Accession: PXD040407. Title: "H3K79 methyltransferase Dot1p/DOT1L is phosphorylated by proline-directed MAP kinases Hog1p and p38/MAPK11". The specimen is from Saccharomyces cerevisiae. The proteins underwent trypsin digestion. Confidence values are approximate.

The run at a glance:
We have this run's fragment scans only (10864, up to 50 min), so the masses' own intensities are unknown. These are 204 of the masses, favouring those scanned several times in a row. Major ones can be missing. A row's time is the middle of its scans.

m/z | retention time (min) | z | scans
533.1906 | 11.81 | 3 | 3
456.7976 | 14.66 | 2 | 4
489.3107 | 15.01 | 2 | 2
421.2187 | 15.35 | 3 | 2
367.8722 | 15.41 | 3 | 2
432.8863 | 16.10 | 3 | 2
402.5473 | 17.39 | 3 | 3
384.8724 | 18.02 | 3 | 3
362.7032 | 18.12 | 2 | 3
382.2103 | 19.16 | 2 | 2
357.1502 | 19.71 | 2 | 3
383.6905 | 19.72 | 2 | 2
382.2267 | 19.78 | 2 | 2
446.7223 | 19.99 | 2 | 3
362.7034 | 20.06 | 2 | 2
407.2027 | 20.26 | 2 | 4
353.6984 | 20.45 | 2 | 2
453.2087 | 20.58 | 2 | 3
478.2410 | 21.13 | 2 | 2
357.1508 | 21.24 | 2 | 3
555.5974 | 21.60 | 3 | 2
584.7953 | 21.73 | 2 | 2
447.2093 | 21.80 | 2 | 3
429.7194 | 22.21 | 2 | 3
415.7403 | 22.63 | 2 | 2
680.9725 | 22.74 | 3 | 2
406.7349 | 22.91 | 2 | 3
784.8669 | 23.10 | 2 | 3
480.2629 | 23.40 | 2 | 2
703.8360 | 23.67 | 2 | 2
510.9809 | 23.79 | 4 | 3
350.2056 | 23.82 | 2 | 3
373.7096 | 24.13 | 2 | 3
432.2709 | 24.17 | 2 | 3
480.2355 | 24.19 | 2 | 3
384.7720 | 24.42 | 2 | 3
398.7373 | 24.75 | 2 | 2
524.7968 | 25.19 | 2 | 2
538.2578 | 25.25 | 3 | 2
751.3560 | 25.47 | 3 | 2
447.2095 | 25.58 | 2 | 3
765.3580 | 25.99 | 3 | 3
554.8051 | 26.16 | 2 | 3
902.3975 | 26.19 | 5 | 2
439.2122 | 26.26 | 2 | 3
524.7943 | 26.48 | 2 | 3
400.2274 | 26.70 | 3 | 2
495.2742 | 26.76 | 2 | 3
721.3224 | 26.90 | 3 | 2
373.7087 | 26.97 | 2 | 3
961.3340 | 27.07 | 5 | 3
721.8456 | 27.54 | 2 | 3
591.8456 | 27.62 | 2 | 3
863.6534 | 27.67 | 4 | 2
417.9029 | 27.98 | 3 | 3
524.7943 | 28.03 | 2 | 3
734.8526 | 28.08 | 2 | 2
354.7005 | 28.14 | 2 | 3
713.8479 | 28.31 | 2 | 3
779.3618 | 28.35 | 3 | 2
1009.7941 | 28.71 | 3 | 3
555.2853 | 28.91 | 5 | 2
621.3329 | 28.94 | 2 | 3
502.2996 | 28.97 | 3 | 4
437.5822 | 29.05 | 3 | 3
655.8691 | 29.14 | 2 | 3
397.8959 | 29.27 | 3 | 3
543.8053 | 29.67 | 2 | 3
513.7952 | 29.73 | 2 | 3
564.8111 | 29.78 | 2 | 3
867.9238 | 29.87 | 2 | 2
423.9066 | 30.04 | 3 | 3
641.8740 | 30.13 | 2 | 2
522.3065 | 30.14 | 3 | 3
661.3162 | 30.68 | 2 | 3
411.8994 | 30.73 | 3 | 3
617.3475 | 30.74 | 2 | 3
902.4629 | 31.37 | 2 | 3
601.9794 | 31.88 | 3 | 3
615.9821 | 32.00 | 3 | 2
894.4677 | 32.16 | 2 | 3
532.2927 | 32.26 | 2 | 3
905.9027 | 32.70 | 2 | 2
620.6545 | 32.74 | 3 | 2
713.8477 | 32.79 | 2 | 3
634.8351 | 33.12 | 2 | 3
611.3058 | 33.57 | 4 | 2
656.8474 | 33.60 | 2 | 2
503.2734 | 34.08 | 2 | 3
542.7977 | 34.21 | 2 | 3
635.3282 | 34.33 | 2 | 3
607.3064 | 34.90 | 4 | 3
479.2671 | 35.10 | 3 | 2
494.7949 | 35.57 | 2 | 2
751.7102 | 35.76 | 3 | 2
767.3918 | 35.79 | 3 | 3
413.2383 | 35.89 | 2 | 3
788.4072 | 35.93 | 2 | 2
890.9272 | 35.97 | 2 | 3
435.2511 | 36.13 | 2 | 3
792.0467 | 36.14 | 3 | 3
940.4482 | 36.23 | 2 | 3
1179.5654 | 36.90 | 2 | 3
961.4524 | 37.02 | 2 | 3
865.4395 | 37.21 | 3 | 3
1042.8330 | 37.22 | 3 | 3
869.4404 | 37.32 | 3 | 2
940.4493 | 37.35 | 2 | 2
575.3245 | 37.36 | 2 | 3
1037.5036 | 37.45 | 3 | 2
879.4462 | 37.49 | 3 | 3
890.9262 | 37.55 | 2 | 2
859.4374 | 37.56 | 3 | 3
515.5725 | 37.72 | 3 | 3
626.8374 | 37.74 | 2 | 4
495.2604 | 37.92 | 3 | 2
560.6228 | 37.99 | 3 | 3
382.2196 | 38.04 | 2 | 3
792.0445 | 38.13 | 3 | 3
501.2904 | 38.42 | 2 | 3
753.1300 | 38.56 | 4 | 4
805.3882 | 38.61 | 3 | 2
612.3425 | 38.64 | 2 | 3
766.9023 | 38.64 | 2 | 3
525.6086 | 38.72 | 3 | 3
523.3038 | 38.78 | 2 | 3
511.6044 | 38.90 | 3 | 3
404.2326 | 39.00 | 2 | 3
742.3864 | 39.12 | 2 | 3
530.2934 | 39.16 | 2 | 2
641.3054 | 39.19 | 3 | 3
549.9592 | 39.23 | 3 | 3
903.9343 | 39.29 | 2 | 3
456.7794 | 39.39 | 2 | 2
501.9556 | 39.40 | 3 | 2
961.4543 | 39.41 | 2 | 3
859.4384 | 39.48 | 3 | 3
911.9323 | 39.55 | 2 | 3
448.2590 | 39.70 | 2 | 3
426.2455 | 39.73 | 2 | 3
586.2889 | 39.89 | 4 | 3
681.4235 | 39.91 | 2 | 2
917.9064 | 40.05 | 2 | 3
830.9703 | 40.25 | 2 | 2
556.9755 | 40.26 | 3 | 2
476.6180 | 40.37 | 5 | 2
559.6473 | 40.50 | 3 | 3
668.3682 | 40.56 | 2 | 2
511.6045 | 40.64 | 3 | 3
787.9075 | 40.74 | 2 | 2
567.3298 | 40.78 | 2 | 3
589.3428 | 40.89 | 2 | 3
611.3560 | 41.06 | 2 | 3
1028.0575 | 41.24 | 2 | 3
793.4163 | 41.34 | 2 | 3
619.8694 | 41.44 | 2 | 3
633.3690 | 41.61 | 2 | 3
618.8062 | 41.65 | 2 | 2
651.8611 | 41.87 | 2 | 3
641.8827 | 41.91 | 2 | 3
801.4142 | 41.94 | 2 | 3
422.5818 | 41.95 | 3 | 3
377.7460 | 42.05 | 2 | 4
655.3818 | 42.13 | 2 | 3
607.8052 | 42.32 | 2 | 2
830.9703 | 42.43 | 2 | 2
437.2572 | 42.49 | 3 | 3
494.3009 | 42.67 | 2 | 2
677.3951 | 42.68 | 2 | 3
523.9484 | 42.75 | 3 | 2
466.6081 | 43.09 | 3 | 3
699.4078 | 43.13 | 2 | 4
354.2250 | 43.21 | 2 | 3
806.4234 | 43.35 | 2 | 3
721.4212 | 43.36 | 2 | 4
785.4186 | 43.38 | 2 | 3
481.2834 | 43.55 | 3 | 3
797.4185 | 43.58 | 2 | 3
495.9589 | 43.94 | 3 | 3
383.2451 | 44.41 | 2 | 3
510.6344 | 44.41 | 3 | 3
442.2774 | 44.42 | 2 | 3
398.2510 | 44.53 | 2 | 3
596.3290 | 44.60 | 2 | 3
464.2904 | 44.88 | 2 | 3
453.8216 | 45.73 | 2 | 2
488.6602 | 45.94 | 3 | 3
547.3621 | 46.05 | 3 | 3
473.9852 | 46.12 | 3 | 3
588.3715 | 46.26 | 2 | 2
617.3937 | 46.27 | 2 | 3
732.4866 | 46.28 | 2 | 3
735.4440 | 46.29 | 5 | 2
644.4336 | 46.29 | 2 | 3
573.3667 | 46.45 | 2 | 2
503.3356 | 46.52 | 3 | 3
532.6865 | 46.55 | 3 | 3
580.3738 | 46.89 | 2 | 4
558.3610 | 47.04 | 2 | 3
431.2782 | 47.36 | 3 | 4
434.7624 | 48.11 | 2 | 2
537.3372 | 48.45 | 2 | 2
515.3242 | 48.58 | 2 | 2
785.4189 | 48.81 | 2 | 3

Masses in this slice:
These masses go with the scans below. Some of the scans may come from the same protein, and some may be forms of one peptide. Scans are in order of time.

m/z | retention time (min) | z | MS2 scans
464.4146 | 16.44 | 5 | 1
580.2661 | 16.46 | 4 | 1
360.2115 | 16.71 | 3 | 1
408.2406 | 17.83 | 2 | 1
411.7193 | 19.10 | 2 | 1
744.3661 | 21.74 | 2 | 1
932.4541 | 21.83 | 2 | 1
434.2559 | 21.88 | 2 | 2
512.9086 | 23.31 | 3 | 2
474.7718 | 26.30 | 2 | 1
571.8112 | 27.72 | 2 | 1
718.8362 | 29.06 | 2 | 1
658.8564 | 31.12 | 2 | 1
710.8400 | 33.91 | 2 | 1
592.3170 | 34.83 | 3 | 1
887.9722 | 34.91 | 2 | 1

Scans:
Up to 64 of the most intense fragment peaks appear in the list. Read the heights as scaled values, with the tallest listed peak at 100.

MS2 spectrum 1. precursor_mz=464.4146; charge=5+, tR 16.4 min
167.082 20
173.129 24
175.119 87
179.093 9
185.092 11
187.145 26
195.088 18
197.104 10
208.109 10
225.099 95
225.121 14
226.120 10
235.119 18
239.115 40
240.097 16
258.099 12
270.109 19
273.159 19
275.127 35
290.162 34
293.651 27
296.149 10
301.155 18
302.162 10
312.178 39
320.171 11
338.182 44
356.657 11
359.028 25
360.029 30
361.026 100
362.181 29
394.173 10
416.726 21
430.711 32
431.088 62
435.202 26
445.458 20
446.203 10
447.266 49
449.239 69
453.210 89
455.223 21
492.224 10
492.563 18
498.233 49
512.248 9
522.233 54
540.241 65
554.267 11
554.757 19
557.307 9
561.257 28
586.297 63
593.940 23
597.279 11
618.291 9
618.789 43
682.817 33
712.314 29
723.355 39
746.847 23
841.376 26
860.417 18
Fragment matches: 175.12 y1 +R, 312.18 y2 +H, 449.24 y3 +H, 225.12 y3(2+), 586.30 y4 +H, 293.65 y4(2+), 723.36 y5 +H, 362.18 y5(2+), 860.42 y6 +H, 430.71 y6(2+), 841.38 y13(2+), 561.26 y13(3+), 225.10 b2 +HS, 338.18 b3 +L, 453.21 b4 +D, 540.24 b5 +S, 554.76 y8-NH3(2+), 618.79 y9-NH3(2+), 682.82 y10-NH3(2+), 746.85 y11-NH3(2+), 320.17 b3-H2O, 435.20 b4-H2O, 522.23 b5-H2O, 197.10 a2, 512.25 a5, 167.08 internal-SP-H2O, 185.09 internal-SP, 270.11 internal-PGD, 275.13 internal-HH
Best match: HSLDSPGDQQQQHHHHHHR, probability 99%

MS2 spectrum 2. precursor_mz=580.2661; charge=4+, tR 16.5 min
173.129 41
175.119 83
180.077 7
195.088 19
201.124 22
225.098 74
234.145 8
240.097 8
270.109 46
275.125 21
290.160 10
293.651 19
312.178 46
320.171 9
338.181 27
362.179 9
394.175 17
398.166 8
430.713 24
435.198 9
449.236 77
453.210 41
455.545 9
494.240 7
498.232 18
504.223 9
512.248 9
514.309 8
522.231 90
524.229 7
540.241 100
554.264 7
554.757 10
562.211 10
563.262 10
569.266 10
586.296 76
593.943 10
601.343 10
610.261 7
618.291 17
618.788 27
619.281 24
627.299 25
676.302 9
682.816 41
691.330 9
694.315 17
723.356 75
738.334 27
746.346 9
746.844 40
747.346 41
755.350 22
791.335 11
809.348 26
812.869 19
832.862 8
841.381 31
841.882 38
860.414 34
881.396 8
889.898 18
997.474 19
Same neutral mass as scan 1, in a different charge state and at about the same time. Shared peaks include that scan's y3, y4, y4(2+), y5, y5(2+), y6, y6(2+) and y13(2+).
Fragment matches: 175.12 y1 +R, 312.18 y2 +H, 449.24 y3 +H, 586.30 y4 +H, 293.65 y4(2+), 723.36 y5 +H, 362.18 y5(2+), 860.41 y6 +H, 430.71 y6(2+), 997.47 y7 +H, 563.26 y8(2+) +Q, 627.30 y9(2+) +Q, 691.33 y10(2+) +Q, 755.35 y11(2+) +Q, 812.87 y12(2+) +D, 841.38 y13(2+) +G, 889.90 y14(2+) +P, 225.10 b2 +HS, 338.18 b3 +L, 453.21 b4 +D, 540.24 b5 +S, 694.32 b7 +PG, 809.35 b8 +D, 569.27 y4-NH3, 554.76 y8-NH3(2+), 618.79 y9-NH3(2+), 682.82 y10-NH3(2+), 746.84 y11-NH3(2+), 832.86 y13-NH3(2+), 881.40 y14-NH3(2+), 320.17 b3-H2O, 435.20 b4-H2O, 522.23 b5-H2O, 619.28 b6-H2O, 676.30 b7-H2O, 791.34 b8-H2O, 524.23 b10-H2O(2+), 512.25 a5, 173.13 internal-SL-CO, 201.12 internal-SL, 270.11 internal-PGD, 275.13 internal-HH, 398.17 internal-PGDQ, 747.35 y11-NH3(2+) isotope, 841.88 y13(2+) isotope
Best match: HSLDSPGDQQQQHHHHHHR, probability 99%

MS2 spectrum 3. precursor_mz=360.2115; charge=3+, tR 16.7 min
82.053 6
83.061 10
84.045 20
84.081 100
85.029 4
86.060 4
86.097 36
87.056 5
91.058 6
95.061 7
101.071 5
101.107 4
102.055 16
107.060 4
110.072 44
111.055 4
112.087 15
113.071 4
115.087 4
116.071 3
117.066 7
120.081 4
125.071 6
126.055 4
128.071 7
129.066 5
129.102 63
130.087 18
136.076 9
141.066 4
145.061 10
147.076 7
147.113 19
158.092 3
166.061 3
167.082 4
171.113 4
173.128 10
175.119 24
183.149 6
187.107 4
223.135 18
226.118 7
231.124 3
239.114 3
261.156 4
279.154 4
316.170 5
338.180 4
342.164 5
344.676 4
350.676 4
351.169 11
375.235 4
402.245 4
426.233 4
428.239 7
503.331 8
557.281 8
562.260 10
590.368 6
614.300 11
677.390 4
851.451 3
Fragment matches: 147.11 y1 +K, 503.33 y4 +SLR, 590.37 y5 +S, 677.39 y6 +S, 851.45 y8 +SS, 426.23 y8(2+), 129.10 y1-H2O, 130.09 y1-NH3, 101.11 a1, 84.08 imm K-NH3, 86.10 imm L/I, 112.09 imm R-NH3
Best match: KVSSSSSLRK, probability 99%

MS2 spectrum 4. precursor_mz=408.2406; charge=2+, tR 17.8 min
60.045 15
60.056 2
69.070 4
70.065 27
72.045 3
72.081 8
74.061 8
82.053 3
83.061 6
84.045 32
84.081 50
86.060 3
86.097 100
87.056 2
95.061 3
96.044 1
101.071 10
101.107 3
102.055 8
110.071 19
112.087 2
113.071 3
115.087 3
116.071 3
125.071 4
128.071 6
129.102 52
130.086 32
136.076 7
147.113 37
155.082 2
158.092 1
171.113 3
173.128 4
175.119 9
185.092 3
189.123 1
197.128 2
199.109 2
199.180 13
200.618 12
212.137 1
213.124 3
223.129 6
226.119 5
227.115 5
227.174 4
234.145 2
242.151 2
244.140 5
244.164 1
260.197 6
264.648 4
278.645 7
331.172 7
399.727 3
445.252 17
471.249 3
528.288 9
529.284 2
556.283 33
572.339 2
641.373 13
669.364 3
Fragment matches: 147.11 y1 +K, 260.20 y2 +I, 572.34 y5 +SPQ, 244.14 b2 +SR, 331.17 b3 +S, 556.28 b5 +PQ, 278.65 b5(2+), 669.36 b6 +I, 129.10 y1-H2O, 130.09 y1-NH3, 227.12 b2-NH3, 60.05 a1, 528.29 a5, 641.37 a6, 399.73 prec-NH3(2+), 185.09 internal-SP, 226.12 internal-PQ, 242.15 internal-QI, 70.07 imm P, 84.05 imm Q-NH3, 84.08 imm K-NH3, 86.10 imm L/I, 101.07 imm Q, 101.11 imm K, 112.09 imm R-NH3
Best match: SRSPQIK, probability 90%

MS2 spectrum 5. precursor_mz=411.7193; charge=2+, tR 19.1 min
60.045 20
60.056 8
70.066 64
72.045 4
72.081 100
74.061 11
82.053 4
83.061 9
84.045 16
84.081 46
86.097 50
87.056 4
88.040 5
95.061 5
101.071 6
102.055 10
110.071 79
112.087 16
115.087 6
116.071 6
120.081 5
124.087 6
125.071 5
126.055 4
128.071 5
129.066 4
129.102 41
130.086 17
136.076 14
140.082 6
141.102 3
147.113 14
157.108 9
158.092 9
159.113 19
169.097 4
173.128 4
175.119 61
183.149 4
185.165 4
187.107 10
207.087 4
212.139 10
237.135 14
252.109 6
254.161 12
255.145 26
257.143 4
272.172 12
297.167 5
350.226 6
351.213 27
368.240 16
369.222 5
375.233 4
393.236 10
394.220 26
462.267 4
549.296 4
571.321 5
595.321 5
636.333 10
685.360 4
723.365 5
Fragment matches: 175.12 y1 +R, 375.23 y3 +SL, 462.27 y4 +S, 549.30 y5 +S, 636.33 y6 +S, 723.37 y7 +S, 187.11 b2 +VS, 157.11 y1-H2O, 158.09 y1-NH3, 169.10 b2-H2O, 159.11 a2, 60.05 imm S, 72.08 imm V, 86.10 imm L/I, 112.09 imm R-NH3
Best match: VSSSSSLR, probability 99%

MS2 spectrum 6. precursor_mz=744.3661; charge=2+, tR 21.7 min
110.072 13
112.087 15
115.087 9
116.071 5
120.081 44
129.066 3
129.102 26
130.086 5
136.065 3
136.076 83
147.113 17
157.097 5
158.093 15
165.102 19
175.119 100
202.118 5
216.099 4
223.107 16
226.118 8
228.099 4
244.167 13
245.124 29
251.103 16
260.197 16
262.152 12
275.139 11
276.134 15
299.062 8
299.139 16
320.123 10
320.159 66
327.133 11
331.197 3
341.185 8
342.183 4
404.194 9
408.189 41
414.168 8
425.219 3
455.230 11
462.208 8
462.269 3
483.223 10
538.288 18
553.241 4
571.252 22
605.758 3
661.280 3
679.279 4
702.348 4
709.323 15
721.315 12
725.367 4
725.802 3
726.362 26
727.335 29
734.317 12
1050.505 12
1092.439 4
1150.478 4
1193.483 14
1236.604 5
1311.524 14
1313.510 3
Fragment matches: none made
Best match: not identified

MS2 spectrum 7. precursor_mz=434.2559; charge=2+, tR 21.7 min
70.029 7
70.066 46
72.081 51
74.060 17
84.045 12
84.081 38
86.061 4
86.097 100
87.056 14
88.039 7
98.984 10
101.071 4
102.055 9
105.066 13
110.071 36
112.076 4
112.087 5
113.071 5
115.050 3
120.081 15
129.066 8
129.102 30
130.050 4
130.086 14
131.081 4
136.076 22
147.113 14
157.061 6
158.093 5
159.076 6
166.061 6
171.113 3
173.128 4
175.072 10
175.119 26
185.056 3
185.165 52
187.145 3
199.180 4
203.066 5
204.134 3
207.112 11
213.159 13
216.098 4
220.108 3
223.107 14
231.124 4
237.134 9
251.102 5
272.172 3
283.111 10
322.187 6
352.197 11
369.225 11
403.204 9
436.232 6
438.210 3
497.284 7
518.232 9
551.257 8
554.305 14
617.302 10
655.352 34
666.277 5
Fragment matches: 175.12 y1 +R, 272.17 y2 +P, 369.23 y3 +P, 497.28 y5 +GA, 554.31 y6 +G, 655.35 y7 +T, 213.16 b2 +VI, 158.09 y1-NH3, 352.20 y3-NH3, 185.17 a2, 87.06 internal-GG-CO, 101.07 internal-GA-CO, 115.05 internal-GG, 129.07 internal-GA, 131.08 internal-TG-CO, 159.08 internal-TG, 216.10 internal-TGG, 70.07 imm P, 72.08 imm V, 74.06 imm T, 86.10 imm L/I, 112.09 imm R-NH3
Best match: VITGGAPPR, probability 99%

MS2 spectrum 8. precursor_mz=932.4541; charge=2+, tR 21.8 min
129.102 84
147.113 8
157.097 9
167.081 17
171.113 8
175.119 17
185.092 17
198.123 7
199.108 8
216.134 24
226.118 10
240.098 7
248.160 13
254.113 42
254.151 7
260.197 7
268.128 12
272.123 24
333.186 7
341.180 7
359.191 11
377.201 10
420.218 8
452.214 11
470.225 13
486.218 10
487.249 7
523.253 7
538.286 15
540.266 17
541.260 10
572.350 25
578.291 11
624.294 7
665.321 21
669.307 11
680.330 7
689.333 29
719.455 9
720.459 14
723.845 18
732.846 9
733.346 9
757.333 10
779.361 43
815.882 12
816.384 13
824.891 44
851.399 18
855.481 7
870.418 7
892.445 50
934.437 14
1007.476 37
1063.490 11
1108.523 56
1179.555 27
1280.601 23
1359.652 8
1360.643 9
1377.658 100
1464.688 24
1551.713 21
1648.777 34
Fragment matches: 175.12 y1 +R, 333.19 y3 +AS, 420.22 y4 +S, 578.29 y6 +SA, 665.32 y7 +S, 779.36 y8 +N, 892.45 y9 +I, 1007.48 y10 +D, 1108.52 y11 +T, 1179.56 y12 +A, 1280.60 y13 +T, 1377.66 y14 +P, 689.33 y14(2+), 1464.69 y15 +S, 732.85 y15(2+), 1551.71 y16 +S, 1648.78 y17 +P, 824.89 y17(2+), 216.13 b2 +SK, 487.25 b5 +PSS, 1359.65 y14-H2O, 1360.64 y14-NH3, 680.33 y14-H2O(2+), 723.85 y15-H2O(2+), 815.88 y17-H2O(2+), 816.38 y17-NH3(2+), 198.12 b2-H2O, 199.11 b2-NH3, 470.23 b5-NH3, 157.10 internal-PS-CO, 167.08 internal-PS-H2O, 185.09 internal-PS, 254.11 internal-PSS-H2O, 272.12 internal-PSS, 486.22 internal-PTATD, 541.26 internal-PSSPTA, 733.35 y15(2+) isotope
Best match: SKPSSPTATDINSSASASR, probability 99%

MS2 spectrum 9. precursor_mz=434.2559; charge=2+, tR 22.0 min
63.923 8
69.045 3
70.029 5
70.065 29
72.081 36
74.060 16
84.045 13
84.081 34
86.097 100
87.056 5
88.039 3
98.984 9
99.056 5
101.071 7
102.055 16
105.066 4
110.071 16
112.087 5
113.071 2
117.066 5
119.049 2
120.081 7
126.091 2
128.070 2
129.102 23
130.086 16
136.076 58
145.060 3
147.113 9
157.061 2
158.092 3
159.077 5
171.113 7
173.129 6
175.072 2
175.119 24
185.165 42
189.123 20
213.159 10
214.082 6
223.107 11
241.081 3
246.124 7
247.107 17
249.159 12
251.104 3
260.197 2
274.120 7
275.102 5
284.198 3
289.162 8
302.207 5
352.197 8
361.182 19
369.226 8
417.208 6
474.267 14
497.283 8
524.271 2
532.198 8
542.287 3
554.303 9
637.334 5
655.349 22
The same precursor as scan 7 and at about the same time. Shared peaks include scan 7's b2, y1, y3, y5, y6 and y7.
Fragment matches: 175.12 y1 +R, 369.23 y3 +PP, 497.28 y5 +GA, 554.30 y6 +G, 655.35 y7 +T, 213.16 b2 +VI, 158.09 y1-NH3, 352.20 y3-NH3, 637.33 y7-H2O, 185.17 a2, 70.07 imm P, 72.08 imm V, 74.06 imm T, 86.10 imm L/I, 112.09 imm R-NH3
Best match: VITGGAPPR, probability 98%

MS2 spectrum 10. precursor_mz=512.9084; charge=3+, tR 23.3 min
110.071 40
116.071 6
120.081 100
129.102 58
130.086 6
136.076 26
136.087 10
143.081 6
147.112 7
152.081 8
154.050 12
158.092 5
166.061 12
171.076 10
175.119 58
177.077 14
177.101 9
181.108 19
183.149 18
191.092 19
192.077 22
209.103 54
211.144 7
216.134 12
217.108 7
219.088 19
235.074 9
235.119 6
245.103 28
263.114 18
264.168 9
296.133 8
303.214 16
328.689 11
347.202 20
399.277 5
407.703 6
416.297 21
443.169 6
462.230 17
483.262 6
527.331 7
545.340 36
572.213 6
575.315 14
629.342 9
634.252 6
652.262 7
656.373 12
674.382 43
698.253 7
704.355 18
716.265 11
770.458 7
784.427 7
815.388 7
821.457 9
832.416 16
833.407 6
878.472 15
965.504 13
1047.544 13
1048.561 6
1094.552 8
Fragment matches: 175.12 y1 +R, 303.21 y2 +K, 416.30 y3 +L, 545.34 y4 +E, 674.38 y5 +E, 821.46 y6 +F, 878.47 y7 +G, 965.50 y8 +S, 1094.55 y9 +E, 209.10 b2 +AH, 296.13 b3 +S, 443.17 b4 +M(ox), 572.21 b5 +E, 716.27 b7 +SG, 158.09 y1-NH3, 527.33 y4-H2O, 264.17 y4-H2O(2+), 656.37 y5-H2O, 328.69 y5-H2O(2+), 191.09 b2-H2O, 698.25 b7-H2O, 181.11 a2, 235.07 internal-SM(ox), 110.07 imm H, 120.08 imm F
Best match: AHSM(ox)ESGFEELKR, probability 99%

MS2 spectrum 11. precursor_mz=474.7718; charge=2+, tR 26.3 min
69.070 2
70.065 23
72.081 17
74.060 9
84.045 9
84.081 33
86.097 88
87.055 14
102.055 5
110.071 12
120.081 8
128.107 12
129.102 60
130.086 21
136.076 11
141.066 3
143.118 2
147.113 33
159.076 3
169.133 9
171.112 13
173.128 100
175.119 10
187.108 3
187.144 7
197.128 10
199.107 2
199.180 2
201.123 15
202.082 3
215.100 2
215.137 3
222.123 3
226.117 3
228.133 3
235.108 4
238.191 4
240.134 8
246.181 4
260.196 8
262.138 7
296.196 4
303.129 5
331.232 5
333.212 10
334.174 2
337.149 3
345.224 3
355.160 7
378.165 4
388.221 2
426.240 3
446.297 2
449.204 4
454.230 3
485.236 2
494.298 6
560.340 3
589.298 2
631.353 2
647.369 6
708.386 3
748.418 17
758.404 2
Fragment matches: 147.11 y1 +K, 246.18 y2 +V, 333.21 y3 +S, 446.30 y4 +I, 560.34 y5 +N, 647.37 y6 +S, 748.42 y7 +T, 201.12 b2 +SL, 129.10 y1-H2O, 130.09 y1-NH3, 215.14 y4-NH3(2+), 485.24 b5-H2O, 173.13 a2, 187.11 internal-SV, 202.08 internal-SN, 228.13 internal-NI, 303.13 internal-TSN, 72.08 imm V, 74.06 imm T, 84.08 imm K-NH3, 86.10 imm L/I, 87.06 imm N
Best match: SLTSNISVK, probability 99%

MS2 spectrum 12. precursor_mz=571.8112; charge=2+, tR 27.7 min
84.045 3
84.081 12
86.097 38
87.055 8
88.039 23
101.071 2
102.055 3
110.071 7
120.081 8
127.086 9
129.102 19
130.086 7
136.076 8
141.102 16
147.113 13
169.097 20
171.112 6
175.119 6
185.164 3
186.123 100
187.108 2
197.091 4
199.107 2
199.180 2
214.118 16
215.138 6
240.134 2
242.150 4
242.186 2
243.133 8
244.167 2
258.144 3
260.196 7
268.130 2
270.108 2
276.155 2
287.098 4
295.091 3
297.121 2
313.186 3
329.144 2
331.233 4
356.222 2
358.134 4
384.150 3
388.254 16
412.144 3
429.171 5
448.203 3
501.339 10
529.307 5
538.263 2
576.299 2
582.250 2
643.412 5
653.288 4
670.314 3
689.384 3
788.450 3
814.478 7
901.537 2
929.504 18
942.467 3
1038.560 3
Fragment matches: 147.11 y1 +K, 260.20 y2 +I, 331.23 y3 +A, 388.25 y4 +G, 501.34 y5 +L, 643.41 y7 +AA, 814.48 y9 +GN, 929.50 y10 +D, 214.12 b2 +NV, 329.14 b3 +D, 129.10 y1-H2O, 130.09 y1-NH3, 242.19 y2-H2O, 197.09 b2-NH3, 87.06 a1, 186.12 a2, 171.11 internal-LG, 242.15 internal-ALG, 287.10 internal-DGN, 313.19 internal-AALG, 358.13 internal-DGNA, 84.08 imm K-NH3, 86.10 imm L/I, 88.04 imm D
Best match: NVDGNAALGAIK, probability 99%
Likely interfering peptide: LEIVLKGDEK (2+), giving 243.13 b2, 276.16 y2, 448.20 y4, 576.30 y5, 689.38 y6, 788.45 y7, 901.54 y8

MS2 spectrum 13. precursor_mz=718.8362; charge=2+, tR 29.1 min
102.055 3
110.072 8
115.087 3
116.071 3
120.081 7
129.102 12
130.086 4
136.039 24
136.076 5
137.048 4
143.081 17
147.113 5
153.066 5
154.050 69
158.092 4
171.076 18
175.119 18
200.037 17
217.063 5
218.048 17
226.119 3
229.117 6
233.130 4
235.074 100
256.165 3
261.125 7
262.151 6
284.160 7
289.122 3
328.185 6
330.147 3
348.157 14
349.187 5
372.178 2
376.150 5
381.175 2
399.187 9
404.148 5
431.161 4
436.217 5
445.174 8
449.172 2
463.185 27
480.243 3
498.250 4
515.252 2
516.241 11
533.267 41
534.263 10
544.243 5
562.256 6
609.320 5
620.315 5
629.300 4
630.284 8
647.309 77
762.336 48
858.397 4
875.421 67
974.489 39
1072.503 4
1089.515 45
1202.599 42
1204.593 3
Fragment matches: 175.12 y1 +R, 262.15 y2 +S, 436.22 y4 +SS, 533.27 y5 +P, 647.31 y6 +N, 762.34 y7 +D, 875.42 y8 +L, 974.49 y9 +V, 1089.52 y10 +D, 1202.60 y11 +L, 235.07 b2 +SM(ox), 348.16 b3 +L, 463.19 b4 +D, 562.26 b5 +V, 158.09 y1-NH3, 515.25 y5-H2O, 516.24 y5-NH3, 629.30 y6-H2O, 630.28 y6-NH3, 858.40 y8-NH3, 171.08 b2-CH4SO, 217.06 b2-H2O, 284.16 b3-CH4SO, 330.15 b3-H2O, 399.19 b4-CH4SO, 445.17 b4-H2O, 544.24 b5-H2O, 229.12 internal-LD, 233.13 internal-M(ox)L-CO, 261.13 internal-M(ox)L, 328.19 internal-LDV
Best match: SM(ox)LDVLDNPSSSR, probability 99%

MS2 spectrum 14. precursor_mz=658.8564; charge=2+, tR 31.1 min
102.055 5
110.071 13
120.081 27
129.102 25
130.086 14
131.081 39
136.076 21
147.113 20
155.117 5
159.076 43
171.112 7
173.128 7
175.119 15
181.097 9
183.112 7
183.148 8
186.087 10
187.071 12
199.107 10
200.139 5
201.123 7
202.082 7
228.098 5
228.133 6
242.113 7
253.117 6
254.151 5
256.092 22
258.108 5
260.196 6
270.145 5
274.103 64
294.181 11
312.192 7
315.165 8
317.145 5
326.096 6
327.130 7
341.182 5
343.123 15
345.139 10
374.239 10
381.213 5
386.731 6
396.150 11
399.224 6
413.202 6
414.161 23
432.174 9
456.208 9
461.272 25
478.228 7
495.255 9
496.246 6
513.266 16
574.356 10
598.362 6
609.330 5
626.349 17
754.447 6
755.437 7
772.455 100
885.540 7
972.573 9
Fragment matches: 147.11 y1 +K, 260.20 y2 +I, 374.24 y3 +N, 461.27 y4 +S, 574.36 y5 +I, 772.46 y7 +PT, 386.73 y7(2+), 885.54 y8 +I, 972.57 y9 +S, 159.08 b2 +SA, 274.10 b3 +D, 345.14 b4 +A, 432.17 b5 +S, 129.10 y1-H2O, 130.09 y1-NH3, 754.45 y7-H2O, 256.09 b3-H2O, 327.13 b4-H2O, 414.16 b5-H2O, 131.08 a2, 317.15 a4, 171.11 internal-PT-CO, 173.13 internal-SI-CO, 181.10 internal-PT-H2O, 183.11 internal-SI-H2O, 187.07 internal-AD, 199.11 internal-PT, 200.14 internal-NI-CO, 201.12 internal-SI, 202.08 internal-SN, 228.13 internal-NI, 258.11 internal-ADA, 294.18 internal-IPT-H2O, 312.19 internal-IPT, 315.17 internal-ISN, 399.22 internal-SIPT, 513.27 internal-PTISN, 626.35 internal-PTISNI
Best match: SADASIPTISNIK, probability 99%

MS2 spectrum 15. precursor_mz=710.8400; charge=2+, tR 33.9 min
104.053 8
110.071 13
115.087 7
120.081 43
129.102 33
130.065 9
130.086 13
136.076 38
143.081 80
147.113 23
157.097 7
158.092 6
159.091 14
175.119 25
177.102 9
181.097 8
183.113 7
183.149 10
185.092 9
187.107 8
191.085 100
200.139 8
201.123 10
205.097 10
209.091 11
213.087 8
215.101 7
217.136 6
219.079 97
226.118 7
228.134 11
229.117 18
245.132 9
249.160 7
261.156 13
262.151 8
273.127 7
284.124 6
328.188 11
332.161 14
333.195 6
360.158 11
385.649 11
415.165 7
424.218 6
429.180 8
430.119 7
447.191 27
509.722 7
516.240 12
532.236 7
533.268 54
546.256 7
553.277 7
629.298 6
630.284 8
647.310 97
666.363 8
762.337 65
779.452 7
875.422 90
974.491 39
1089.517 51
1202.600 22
Compared with scan 13, this peptide measures about 15.99 Da lighter. Recurring here: scan 13's y2, y5, y6, y7, y8, y9, y10 and y11. Shifted by that mass: scan 13's b2 to 219.08, b3 to 332.16, b4 to 447.19, b5 to 546.26.
Fragment matches: 175.12 y1 +R, 262.15 y2 +S, 533.27 y5 +PSS, 647.31 y6 +N, 762.34 y7 +D, 875.42 y8 +L, 974.49 y9 +V, 1089.52 y10 +D, 1202.60 y11 +L, 219.08 b2 +SM, 332.16 b3 +L, 447.19 b4 +D, 546.26 b5 +V, 158.09 y1-NH3, 516.24 y5-NH3, 629.30 y6-H2O, 630.28 y6-NH3, 429.18 b4-H2O, 191.09 a2, 157.10 internal-PS-CO, 185.09 internal-PS, 187.11 internal-DV-CO, 201.12 internal-LD-CO, 215.10 internal-DV, 217.14 internal-ML-CO, 229.12 internal-LD, 245.13 internal-ML, 328.19 internal-LDV, 360.16 internal-MLD, 104.05 imm M
Best match: SMLDVLDNPSSSR, probability 99%

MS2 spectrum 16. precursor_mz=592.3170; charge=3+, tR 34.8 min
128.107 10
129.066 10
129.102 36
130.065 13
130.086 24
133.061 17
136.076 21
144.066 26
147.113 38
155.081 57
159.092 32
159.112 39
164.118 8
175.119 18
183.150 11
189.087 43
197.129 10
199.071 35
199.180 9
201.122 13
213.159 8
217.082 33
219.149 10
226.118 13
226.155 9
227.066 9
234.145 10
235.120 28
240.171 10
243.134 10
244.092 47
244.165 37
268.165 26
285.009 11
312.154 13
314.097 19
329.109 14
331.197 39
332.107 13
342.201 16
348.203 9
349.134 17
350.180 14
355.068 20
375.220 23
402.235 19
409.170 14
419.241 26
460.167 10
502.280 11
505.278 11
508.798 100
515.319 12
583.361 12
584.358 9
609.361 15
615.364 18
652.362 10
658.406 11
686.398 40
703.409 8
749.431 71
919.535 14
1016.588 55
Fragment matches: 147.11 y1 +K, 234.15 y2 +S, 331.20 y3 +P, 402.24 y4 +A, 515.32 y5 +L, 749.43 y7 +PH, 375.22 y7(2+), 919.54 y9 +GL, 1016.59 y10 +P, 508.80 y10(2+), 217.08 b2 +DT, 332.11 b3 +D, 460.17 b4 +Q, 129.10 y1-H2O, 130.09 y1-NH3, 199.07 b2-H2O, 314.10 b3-H2O, 189.09 a2, 155.08 internal-PG, 197.13 internal-VP, 201.12 internal-LS, 235.12 internal-PH, 244.09 internal-DQ, 268.17 internal-PGL, 348.20 internal-LPH, 419.24 internal-PHLA, 502.28 internal-PGLPH, 615.36 internal-PGLPHL
Best match: DTDQLSVPGLPHLAPSK, probability 99%

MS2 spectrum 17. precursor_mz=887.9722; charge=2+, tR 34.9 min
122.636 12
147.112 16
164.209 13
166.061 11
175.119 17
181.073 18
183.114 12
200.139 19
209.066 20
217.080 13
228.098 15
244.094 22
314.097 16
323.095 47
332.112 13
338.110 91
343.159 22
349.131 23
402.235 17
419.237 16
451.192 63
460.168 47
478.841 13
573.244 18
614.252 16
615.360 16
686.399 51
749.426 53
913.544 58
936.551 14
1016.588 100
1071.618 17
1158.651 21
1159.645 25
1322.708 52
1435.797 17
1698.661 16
The same neutral mass as scan 16, at another charge and at about the same time. The peaks in common include that scan's b2, b3, b4, y1, y4, y7 and y10.
Fragment matches: 147.11 y1 +K, 402.24 y4 +APS, 749.43 y7 +PHL, 1016.59 y10 +PGL, 217.08 b2 +DT, 332.11 b3 +D, 460.17 b4 +Q, 573.24 b5 +L, 314.10 b3-H2O, 419.24 internal-PHLA, 615.36 internal-PGLPHL
Best match: DTDQLSVPGLPHLAPSK, probability 99%

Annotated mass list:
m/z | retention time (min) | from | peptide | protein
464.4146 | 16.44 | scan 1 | HSLDSPGDQQQQHHHHHHR | JIP4
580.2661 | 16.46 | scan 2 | HSLDSPGDQQQQHHHHHHR | JIP4
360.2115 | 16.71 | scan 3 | KVSSSSSLRK | JIP4
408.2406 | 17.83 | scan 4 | SRSPQIK | JIP4
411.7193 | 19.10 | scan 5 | VSSSSSLR | JIP4
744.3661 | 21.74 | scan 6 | no label | -
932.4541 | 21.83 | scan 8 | SKPSSPTATDINSSASASR | JIP4
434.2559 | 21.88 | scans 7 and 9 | VITGGAPPR | JIP4
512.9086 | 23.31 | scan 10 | AHSM(ox)ESGFEELKR | JIP4
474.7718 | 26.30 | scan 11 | SLTSNISVK | JIP4
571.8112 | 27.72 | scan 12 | NVDGNAALGAIK | JIP4
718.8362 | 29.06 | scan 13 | SM(ox)LDVLDNPSSSR | JIP4
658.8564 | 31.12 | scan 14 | SADASIPTISNIK | JIP4
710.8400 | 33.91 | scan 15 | SMLDVLDNPSSSR | JIP4
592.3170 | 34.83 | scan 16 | DTDQLSVPGLPHLAPSK | JIP4
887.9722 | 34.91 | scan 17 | DTDQLSVPGLPHLAPSK | JIP4

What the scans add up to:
- Scans 1, 2, 3, 4, 5, 7, 8, 9, 10, 11, 12, 13, 14, 15, 16 and 17: 12 peptides of Uncharacterized protein JIP4 (JIP4, Q03361). These scans cover residues 510-522, 571-579, 647-668, 676-688, 705-730, 737-748, 751-786 and 801-810 of its 876 residues.